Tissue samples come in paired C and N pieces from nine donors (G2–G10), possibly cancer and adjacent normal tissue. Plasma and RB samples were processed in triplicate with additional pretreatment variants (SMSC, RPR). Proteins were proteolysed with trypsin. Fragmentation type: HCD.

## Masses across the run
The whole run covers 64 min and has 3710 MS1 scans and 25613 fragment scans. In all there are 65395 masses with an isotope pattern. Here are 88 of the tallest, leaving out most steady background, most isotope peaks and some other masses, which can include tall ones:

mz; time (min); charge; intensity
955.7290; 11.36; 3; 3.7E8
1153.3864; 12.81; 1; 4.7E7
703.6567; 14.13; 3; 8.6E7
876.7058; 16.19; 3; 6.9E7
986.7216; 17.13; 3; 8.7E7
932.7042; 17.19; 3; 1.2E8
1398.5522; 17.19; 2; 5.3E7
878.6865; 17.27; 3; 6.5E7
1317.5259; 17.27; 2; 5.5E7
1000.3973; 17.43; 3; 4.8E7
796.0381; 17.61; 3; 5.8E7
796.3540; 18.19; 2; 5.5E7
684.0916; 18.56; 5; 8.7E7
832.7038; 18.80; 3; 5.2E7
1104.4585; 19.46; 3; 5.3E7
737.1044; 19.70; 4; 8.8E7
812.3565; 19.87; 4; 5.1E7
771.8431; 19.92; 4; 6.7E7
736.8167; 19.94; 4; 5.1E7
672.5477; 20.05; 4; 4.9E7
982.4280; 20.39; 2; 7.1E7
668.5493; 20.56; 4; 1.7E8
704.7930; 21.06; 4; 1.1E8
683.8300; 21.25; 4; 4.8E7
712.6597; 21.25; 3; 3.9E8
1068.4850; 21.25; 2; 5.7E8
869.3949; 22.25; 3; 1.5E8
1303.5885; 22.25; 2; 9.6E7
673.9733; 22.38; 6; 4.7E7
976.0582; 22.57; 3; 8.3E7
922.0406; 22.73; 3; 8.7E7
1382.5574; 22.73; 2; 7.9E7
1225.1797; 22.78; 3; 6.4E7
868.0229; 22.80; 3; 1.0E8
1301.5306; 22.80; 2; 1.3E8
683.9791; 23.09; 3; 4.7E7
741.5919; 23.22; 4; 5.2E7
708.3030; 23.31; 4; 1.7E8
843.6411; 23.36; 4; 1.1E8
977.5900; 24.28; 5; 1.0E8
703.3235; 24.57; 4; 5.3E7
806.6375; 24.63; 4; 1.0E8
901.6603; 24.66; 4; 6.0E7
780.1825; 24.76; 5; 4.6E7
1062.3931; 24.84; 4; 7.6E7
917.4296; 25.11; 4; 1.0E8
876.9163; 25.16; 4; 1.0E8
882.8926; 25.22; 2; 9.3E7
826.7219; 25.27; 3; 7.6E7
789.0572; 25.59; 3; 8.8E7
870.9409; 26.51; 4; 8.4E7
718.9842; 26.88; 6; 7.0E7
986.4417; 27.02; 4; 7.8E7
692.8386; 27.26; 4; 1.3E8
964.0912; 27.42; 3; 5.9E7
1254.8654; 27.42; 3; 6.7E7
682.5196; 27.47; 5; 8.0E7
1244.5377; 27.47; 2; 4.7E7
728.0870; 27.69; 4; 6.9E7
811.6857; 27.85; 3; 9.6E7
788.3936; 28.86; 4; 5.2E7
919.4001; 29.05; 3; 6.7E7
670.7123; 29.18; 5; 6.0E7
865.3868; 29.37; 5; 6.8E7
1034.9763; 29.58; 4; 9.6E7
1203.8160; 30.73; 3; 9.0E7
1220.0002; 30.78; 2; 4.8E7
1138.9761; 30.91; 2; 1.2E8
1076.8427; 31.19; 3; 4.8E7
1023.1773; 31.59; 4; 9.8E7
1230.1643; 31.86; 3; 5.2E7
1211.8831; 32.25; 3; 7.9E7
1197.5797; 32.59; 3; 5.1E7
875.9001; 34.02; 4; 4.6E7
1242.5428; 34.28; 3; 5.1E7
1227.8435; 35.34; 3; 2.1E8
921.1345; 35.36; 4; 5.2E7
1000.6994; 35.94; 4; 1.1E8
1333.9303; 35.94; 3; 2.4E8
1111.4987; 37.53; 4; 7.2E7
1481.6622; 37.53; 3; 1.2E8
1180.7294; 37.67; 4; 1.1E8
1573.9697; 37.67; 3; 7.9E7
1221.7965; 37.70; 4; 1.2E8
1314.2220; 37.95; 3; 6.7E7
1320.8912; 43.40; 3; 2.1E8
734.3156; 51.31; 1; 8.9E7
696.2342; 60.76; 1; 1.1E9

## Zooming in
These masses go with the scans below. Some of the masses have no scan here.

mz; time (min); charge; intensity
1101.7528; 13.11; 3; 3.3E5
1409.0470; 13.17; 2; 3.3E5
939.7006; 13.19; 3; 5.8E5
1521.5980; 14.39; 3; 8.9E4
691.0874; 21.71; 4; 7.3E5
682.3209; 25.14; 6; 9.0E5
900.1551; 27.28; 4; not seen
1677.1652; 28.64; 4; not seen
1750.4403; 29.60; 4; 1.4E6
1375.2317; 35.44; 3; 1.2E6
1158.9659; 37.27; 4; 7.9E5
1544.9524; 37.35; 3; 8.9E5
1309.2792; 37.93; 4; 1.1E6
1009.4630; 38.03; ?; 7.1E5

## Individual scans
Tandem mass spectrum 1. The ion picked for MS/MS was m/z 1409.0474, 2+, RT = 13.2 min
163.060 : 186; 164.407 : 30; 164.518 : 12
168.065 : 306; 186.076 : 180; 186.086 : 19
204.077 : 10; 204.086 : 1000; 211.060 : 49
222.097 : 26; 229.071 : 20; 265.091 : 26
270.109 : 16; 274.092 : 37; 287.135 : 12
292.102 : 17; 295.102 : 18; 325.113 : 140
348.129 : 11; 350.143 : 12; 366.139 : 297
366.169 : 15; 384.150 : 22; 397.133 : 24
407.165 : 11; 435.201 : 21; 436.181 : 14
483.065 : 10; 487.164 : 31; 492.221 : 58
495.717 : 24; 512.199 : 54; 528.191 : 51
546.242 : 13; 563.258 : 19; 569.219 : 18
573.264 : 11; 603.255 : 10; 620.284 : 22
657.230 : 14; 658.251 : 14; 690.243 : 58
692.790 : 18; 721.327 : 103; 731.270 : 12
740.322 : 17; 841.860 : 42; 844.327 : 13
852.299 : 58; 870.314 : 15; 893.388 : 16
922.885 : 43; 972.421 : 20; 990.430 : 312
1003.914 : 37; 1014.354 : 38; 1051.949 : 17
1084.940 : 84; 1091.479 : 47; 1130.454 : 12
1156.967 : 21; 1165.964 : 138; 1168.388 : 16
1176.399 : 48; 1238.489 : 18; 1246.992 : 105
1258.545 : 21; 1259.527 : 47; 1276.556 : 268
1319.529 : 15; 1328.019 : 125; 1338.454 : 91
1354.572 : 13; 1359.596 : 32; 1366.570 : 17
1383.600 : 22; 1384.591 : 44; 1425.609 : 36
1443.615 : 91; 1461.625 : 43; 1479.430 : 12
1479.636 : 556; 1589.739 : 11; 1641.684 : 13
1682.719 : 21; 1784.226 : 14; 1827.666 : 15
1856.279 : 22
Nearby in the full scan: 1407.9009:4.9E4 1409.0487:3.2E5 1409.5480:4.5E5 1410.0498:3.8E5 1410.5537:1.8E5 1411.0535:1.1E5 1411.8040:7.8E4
Best match: NATPGDTGAGC(cam)QK with an N-glycan of about 1541 Da, composition not settled, probability 90%
Ion assignments: 204.09: HexNAc oxonium, 1479.64: Y1, 990.43: y10, 168.07: HexNAc-2H2O oxonium, 366.14: HexHexNAc oxonium, 1276.56: Y0, 186.08: HexNAc-H2O oxonium, 721.33: y7, 1084.94: Y5²⁺, 492.22: y4, 528.19: Hex2HexNAc oxonium, 1091.48: y11, 922.89: Y3²⁺, 841.86: Y2²⁺, 1003.91: Y4²⁺, 495.72: y10²⁺, 620.28: y6, 1682.72: Y2, 435.20: y3, 972.42: y10-H2O, 563.26: y5, 186.09: b2, 740.32: Y1²⁺, 270.11: b3-NH3, 893.39: y9, 546.24: y11²⁺, 287.14: b3, 1130.45: b12, 603.26: y6-NH3

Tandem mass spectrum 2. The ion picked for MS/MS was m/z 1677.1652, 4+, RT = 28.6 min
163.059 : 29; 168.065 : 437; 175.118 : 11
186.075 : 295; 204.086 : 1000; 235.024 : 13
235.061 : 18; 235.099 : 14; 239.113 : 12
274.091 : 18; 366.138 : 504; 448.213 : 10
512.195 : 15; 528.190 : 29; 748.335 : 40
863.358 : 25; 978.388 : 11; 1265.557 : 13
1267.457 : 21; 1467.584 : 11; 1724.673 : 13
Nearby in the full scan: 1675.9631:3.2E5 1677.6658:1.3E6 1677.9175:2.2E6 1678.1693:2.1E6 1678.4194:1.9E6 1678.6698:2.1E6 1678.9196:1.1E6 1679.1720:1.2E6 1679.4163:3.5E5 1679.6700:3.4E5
Best match: no peptide assigned

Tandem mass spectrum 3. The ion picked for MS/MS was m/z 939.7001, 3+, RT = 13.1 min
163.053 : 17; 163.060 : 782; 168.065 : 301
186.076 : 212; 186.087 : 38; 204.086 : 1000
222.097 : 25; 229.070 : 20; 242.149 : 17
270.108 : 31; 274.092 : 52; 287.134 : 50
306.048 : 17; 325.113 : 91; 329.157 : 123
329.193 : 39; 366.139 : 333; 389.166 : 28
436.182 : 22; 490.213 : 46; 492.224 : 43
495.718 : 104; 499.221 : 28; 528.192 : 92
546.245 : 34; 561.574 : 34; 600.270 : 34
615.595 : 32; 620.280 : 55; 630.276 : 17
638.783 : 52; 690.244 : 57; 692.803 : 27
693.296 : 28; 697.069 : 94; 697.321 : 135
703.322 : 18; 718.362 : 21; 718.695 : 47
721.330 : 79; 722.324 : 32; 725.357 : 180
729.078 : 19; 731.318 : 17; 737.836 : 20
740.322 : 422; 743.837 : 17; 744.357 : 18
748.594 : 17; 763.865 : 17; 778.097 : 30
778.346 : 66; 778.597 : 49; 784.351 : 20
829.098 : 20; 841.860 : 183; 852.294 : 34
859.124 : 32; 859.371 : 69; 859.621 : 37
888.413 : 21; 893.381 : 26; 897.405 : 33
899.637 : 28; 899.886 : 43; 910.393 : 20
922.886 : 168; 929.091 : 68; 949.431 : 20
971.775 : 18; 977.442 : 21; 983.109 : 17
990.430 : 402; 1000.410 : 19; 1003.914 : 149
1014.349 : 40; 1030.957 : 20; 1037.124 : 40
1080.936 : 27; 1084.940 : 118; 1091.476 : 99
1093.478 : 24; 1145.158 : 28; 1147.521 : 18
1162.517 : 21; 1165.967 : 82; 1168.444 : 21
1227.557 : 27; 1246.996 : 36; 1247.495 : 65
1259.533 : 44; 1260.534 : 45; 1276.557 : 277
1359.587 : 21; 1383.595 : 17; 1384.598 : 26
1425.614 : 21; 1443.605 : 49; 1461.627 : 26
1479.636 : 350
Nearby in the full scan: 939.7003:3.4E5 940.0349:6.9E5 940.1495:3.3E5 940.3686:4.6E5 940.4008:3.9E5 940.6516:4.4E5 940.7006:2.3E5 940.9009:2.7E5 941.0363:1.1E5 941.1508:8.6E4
Best match: N(HexNAc2Hex7)ATPGDTGAGC(cam)QK, probability 90%
Ion assignments: 204.09: HexNAc oxonium, 740.32: Y1²⁺, 990.43: y10, 1479.64: Y1, 366.14: HexHexNAc oxonium, 168.07: HexNAc-2H2O oxonium, 1276.56: Y0, 186.08: HexNAc-H2O oxonium, 841.86: Y2²⁺, 922.89: Y3²⁺, 1003.91: Y4²⁺, 1084.94: Y5²⁺, 495.72: y10²⁺, 1091.48: y11, 528.19: Hex2HexNAc oxonium, 721.33: y7, 620.28: y6, 638.78: Y0²⁺, 287.13: b3, 492.22: y4, 186.09: b2, 546.25: y11²⁺, 561.57: Y2³⁺, 615.60: Y3³⁺, 270.11: b3-NH3, 893.38: y9, 1162.52: y12, 703.32: y7-H2O

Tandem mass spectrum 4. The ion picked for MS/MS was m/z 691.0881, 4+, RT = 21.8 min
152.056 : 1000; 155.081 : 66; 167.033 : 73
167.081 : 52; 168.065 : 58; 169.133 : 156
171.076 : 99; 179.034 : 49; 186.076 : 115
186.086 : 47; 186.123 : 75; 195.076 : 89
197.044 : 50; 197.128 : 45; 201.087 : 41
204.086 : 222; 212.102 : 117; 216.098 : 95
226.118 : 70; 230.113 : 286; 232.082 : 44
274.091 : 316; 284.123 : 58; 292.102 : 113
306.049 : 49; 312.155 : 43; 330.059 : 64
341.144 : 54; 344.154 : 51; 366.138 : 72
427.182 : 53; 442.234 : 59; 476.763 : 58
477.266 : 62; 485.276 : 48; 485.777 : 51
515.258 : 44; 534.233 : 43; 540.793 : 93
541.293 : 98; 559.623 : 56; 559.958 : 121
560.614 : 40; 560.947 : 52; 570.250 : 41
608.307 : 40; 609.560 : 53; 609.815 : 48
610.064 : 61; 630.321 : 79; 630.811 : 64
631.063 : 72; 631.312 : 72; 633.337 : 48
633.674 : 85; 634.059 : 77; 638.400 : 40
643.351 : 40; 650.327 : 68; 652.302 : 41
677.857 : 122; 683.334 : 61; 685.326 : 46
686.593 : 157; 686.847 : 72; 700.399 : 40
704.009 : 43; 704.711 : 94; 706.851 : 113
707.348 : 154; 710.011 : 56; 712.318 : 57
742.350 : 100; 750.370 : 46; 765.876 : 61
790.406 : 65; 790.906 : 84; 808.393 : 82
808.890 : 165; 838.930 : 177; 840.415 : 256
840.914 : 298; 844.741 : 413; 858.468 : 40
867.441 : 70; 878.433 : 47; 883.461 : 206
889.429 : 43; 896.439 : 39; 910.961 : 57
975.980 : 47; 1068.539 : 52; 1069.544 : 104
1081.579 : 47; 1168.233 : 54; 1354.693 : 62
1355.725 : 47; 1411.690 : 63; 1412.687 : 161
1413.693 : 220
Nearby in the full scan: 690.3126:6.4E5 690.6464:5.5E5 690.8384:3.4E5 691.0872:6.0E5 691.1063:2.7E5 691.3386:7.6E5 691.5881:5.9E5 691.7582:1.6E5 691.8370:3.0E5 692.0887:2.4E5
Best match: TQPGEGLEESGPPQPGGKEDAPAAEGKK, probability 90%
Ion assignments: 844.74: y26³⁺, 230.11: b2, 838.93: y17²⁺, 677.86: y14²⁺, 212.10: b2-H2O, 790.91: y16²⁺ 13C, 867.44: y18²⁺, 790.41: y16²⁺, 1354.69: y14, 683.33: b7, 910.96: y19²⁺, 559.62: y17³⁺, 750.37: y23³⁺, 570.25: b6, 700.40: y7

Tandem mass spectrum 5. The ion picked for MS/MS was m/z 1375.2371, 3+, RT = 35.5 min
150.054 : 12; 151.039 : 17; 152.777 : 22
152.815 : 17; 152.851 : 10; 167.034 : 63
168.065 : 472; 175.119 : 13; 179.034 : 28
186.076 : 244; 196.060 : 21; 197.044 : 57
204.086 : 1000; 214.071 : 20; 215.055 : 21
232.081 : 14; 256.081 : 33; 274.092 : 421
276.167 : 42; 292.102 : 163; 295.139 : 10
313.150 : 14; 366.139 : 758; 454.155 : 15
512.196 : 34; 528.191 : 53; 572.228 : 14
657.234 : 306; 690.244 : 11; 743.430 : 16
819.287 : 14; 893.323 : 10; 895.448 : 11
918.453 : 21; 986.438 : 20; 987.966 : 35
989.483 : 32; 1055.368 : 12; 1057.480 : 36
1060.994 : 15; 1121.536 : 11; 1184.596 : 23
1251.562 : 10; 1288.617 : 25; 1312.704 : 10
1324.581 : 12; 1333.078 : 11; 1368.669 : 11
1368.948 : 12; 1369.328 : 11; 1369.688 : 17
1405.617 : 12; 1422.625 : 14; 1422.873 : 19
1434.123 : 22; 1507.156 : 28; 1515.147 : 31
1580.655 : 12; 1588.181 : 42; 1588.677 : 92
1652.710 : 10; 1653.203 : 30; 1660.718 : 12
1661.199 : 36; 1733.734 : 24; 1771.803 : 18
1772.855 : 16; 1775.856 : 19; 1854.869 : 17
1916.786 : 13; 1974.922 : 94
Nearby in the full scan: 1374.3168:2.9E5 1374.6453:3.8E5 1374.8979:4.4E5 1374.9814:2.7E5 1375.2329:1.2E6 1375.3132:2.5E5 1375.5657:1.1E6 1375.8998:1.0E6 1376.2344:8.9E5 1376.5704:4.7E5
Best match: VC(cam)QDC(cam)PLLAPLN(HexNAc4Hex5Fuc1NeuAc2)DTR selected as M+1, probability 90%
Ion assignments: 204.09: HexNAc oxonium, 366.14: HexHexNAc oxonium, 168.07: HexNAc-2H2O oxonium, 274.09: NeuAc-H2O oxonium, 657.23: HexHexNAcNeuAc oxonium, 186.08: HexNAc-H2O oxonium, 292.10: NeuAc oxonium, 1974.92: Y1, 528.19: Hex2HexNAc oxonium, 276.17: y2, 1057.48: b9, 987.97: Y1²⁺, 512.20: HexHexNAcFuc oxonium, 986.44: b8, 1060.99: Y1+Fuc²⁺, 175.12: y1, 1251.56: Y4²⁺

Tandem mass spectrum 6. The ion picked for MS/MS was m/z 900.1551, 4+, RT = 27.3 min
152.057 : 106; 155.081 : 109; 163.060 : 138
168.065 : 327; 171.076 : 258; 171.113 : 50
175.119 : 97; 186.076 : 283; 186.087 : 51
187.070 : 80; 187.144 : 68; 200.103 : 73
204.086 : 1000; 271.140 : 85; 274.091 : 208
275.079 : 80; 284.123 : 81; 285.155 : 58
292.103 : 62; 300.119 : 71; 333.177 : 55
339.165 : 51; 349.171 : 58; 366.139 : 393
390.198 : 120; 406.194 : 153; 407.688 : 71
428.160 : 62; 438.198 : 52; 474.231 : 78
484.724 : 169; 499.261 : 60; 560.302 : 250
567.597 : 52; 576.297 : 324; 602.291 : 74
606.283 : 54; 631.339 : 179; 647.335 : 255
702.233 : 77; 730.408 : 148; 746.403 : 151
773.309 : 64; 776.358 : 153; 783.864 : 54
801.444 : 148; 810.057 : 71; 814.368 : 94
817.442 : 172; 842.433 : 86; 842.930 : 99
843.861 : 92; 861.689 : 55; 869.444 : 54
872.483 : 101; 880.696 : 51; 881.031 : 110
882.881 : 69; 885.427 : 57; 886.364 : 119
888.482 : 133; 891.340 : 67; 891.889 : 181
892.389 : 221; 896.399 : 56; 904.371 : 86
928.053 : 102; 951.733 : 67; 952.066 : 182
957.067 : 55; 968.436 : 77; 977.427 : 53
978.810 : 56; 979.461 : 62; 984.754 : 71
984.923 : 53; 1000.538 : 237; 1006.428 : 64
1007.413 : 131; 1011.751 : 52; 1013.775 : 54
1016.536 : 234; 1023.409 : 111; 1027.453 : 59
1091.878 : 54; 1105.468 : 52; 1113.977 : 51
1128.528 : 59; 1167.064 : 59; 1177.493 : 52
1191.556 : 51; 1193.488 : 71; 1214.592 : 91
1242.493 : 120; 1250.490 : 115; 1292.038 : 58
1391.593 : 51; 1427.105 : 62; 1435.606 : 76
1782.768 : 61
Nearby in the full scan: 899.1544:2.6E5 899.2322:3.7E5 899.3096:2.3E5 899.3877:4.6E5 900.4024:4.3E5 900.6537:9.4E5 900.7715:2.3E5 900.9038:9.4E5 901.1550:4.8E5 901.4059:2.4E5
Best match: GSEGS(ph)PGHPGQPGPPGPPGAPGPC(cam)C(cam)GGVGAAAIAGIGGEK selected as M+1, probability 40%; else anything else, probability 60%
Ion assignments: 560.30: y6, 631.34: y7, 1242.49: b27²⁺, 390.20: y4, 814.37: y18-NH3²⁺, 1193.49: b27-H3PO4²⁺, 1427.11: b32²⁺, 499.26: y12-NH3²⁺, 1292.04: b28²⁺, 333.18: y3, 1105.47: b24²⁺, 1391.59: b31²⁺

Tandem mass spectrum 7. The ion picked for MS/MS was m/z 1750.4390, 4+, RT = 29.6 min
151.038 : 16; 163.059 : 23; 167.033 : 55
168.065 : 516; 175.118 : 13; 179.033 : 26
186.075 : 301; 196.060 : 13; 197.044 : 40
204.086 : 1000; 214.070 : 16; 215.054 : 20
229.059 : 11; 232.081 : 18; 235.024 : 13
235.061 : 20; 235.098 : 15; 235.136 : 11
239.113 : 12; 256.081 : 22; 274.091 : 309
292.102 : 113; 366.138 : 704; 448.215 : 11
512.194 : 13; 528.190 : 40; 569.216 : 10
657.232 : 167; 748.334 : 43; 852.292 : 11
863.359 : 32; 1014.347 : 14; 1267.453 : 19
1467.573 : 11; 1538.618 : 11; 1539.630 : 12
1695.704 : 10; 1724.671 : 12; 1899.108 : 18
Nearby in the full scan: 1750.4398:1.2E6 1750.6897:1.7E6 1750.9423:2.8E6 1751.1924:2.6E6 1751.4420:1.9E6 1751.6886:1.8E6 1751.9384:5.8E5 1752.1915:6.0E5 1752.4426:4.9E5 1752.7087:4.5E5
Best match: unassigned

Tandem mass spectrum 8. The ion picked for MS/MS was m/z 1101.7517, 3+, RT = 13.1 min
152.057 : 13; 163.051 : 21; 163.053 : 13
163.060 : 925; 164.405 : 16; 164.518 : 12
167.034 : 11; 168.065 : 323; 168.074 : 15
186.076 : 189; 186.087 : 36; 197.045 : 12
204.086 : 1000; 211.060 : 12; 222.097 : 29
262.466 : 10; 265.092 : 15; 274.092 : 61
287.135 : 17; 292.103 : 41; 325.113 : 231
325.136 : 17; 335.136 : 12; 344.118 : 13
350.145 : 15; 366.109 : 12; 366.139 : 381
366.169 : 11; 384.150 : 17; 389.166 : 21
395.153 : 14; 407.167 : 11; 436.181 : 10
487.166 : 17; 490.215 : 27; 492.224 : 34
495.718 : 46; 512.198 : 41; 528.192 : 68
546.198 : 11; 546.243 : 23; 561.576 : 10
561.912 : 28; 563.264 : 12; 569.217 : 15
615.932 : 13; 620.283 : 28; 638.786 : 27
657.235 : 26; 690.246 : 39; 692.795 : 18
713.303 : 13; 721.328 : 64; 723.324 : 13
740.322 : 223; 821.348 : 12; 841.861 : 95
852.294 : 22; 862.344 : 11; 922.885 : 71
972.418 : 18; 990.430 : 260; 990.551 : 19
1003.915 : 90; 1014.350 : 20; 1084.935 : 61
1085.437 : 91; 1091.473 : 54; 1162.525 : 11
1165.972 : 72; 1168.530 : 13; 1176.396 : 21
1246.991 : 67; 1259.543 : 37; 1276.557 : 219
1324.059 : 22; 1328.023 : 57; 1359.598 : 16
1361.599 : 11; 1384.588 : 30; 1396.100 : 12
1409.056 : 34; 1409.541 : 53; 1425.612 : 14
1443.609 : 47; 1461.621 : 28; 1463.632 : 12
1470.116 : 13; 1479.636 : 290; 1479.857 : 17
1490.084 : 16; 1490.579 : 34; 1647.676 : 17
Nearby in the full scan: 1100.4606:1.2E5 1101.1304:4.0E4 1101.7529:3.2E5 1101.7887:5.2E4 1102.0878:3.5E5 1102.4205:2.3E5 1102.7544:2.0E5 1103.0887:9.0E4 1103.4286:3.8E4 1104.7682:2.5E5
Best match: NATPGDTGAGC(cam)QK with an N-glycan of about 2027 Da, composition not settled, probability 90%
Ion assignments: 204.09: HexNAc oxonium, 366.14: HexHexNAc oxonium, 168.07: HexNAc-2H2O oxonium, 1479.64: Y1, 990.43: y10, 740.32: Y1²⁺, 1276.56: Y0, 186.08: HexNAc-H2O oxonium, 841.86: Y2²⁺, 1085.44: Y5²⁺ 13C, 1003.92: Y4²⁺, 922.89: Y3²⁺, 528.19: Hex2HexNAc oxonium, 721.33: y7, 1084.94: Y5²⁺, 1091.47: y11, 495.72: y10²⁺, 186.09: b2, 492.22: y4, 620.28: y6, 638.79: Y0²⁺, 546.24: y11²⁺, 972.42: y10-H2O, 287.14: b3, 168.07: b2-H2O, 563.26: y5, 1162.53: y12, 561.58: Y2³⁺

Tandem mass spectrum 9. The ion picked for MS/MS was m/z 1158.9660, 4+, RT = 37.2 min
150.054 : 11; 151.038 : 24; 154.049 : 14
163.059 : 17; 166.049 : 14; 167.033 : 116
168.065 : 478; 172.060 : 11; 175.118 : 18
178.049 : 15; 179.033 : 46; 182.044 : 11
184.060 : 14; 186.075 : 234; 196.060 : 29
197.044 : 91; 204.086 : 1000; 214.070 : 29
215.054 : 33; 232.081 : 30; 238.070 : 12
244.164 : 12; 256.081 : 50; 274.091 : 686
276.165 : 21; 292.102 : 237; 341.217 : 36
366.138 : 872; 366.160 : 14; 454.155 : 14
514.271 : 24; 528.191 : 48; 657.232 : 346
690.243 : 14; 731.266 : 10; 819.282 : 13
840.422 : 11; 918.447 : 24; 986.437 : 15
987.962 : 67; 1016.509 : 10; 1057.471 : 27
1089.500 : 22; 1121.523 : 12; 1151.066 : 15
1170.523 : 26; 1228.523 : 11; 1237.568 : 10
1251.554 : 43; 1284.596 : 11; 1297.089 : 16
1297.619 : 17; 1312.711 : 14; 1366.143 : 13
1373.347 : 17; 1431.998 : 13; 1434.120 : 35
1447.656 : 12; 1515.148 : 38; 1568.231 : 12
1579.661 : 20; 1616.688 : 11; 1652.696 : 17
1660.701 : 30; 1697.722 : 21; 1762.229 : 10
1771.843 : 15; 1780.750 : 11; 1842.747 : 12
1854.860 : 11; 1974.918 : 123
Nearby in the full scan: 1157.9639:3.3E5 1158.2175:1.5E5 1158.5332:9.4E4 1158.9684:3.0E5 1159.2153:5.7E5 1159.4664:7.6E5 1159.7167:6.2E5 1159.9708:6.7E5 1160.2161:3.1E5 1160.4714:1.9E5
Best match: VC(cam)QDC(cam)PLLAPLN(HexNAc5Hex6NeuAc3)DTR, probability 90%
Ion assignments: 204.09: HexNAc oxonium, 366.14: HexHexNAc oxonium, 274.09: NeuAc-H2O oxonium, 168.07: HexNAc-2H2O oxonium, 657.23: HexHexNAcNeuAc oxonium, 292.10: NeuAc oxonium, 186.08: HexNAc-H2O oxonium, 1974.92: Y1, 987.96: Y1²⁺, 528.19: Hex2HexNAc oxonium, 1251.55: Y4²⁺, 1057.47: b9, 1170.52: Y3²⁺, 1089.50: Y2²⁺, 276.17: y2, 175.12: y1, 986.44: b8, 1771.84: Y0

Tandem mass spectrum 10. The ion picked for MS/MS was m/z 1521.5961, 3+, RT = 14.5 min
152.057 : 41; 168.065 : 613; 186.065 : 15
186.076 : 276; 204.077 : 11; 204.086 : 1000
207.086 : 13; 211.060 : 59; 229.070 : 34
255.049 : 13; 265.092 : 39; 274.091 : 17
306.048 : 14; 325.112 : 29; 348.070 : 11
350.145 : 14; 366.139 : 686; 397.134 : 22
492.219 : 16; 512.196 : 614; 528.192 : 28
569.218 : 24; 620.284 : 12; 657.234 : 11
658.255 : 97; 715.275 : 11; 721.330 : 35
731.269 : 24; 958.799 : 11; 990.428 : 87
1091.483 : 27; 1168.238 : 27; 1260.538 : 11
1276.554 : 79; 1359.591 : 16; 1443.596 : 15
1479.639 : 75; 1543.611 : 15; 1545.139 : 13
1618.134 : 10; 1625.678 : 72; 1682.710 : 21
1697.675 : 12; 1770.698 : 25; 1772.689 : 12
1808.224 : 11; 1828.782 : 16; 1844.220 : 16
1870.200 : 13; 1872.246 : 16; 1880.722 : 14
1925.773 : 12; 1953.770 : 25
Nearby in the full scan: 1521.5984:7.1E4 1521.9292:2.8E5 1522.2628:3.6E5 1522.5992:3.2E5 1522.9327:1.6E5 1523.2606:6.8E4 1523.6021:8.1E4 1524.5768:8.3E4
Best match: NATPGDTGAGC(cam)QK plus an N-glycan near 3285 Da; its composition is open, taking the precursor as the M+1 isotope peak, probability 90%
Ion assignments: 204.09: HexNAc oxonium, 366.14: HexHexNAc oxonium, 512.20: HexHexNAcFuc oxonium, 168.07: HexNAc-2H2O oxonium, 186.08: HexNAc-H2O oxonium, 990.43: y10, 1276.55: Y0, 1479.64: Y1, 1625.68: Y1+Fuc, 721.33: y7, 528.19: Hex2HexNAc oxonium, 1091.48: y11, 1682.71: Y2, 274.09: NeuAc-H2O oxonium, 492.22: y4, 1828.78: Y2+Fuc, 620.28: y6, 657.23: HexHexNAcNeuAc oxonium

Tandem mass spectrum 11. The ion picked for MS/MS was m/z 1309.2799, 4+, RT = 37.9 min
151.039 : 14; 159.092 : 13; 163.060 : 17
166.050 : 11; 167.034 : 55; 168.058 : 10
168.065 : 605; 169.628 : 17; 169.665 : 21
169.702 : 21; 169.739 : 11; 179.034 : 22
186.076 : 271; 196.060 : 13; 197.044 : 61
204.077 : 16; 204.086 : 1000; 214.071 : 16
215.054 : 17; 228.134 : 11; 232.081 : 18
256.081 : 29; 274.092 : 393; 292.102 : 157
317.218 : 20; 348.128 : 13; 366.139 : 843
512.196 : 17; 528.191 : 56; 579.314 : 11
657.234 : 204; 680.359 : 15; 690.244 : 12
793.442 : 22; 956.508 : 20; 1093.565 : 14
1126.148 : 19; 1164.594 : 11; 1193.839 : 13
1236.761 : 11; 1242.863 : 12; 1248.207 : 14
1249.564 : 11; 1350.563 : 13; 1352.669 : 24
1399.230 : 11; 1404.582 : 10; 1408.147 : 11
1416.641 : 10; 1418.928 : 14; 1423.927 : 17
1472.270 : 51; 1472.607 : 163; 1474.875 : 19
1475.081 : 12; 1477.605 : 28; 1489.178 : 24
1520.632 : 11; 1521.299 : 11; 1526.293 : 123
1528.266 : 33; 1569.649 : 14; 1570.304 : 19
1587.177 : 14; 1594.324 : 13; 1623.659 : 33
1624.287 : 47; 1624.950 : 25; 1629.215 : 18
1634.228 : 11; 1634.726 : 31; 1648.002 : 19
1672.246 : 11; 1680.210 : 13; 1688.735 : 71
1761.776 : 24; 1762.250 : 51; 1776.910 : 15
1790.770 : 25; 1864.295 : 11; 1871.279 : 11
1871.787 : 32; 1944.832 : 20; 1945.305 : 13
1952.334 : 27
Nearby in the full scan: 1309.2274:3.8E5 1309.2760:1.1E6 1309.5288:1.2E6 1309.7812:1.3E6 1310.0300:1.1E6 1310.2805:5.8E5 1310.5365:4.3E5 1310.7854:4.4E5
Best match: WN(HexNAc4Hex5Fuc1NeuAc1)C(cam)TDHVC(cam)DATC(cam)STIGMAHYLTFDGLK selected as M+1, probability 90%
Ion assignments: 204.09: HexNAc oxonium, 366.14: HexHexNAc oxonium, 168.07: HexNAc-2H2O oxonium, 274.09: NeuAc-H2O oxonium, 186.08: HexNAc-H2O oxonium, 657.23: HexHexNAcNeuAc oxonium, 292.10: NeuAc oxonium, 1688.74: Y1²⁺, 528.19: Hex2HexNAc oxonium, 1871.79: Y3²⁺ 13C, 1952.33: Y4²⁺, 1352.67: y12, 793.44: y7, 317.22: y3, 956.51: y8, 1126.15: Y1³⁺, 512.20: HexHexNAcFuc oxonium, 680.36: y6, 1093.57: y9, 1587.18: Y0²⁺, 159.09: imm. W, 1193.84: Y2³⁺, 1871.28: Y3²⁺, 1164.59: y10, 579.31: y5

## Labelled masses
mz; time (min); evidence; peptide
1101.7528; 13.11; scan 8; NATPGDTGAGC(cam)QK, glycosylated (about 2027 Da of glycan, composition uncertain)
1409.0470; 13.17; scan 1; NATPGDTGAGC(cam)QK plus an N-glycan near 1541 Da; its composition is open
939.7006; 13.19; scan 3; N(HexNAc2Hex7)ATPGDTGAGC(cam)QK
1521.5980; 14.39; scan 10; NATPGDTGAGC(cam)QK carrying about 3285 Da of N-glycan of unsettled composition, taking the precursor as the M+1 isotope peak
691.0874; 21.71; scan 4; TQPGEGLEESGPPQPGGKEDAPAAEGKK
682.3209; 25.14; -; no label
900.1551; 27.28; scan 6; GSEGS(ph)PGHPGQPGPPGPPGAPGPC(cam)C(cam)GGVGAAAIAGIGGEK selected as M+1 (only a guess)
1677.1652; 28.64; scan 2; no label
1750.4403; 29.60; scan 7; no label
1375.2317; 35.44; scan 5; VC(cam)QDC(cam)PLLAPLN(HexNAc4Hex5Fuc1NeuAc2)DTR selected as M+1
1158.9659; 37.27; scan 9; VC(cam)QDC(cam)PLLAPLN(HexNAc5Hex6NeuAc3)DTR
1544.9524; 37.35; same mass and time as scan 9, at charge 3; VC(cam)QDC(cam)PLLAPLN(HexNAc5Hex6NeuAc3)DTR
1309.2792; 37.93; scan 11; WN(HexNAc4Hex5Fuc1NeuAc1)C(cam)TDHVC(cam)DATC(cam)STIGMAHYLTFDGLK selected as M+1
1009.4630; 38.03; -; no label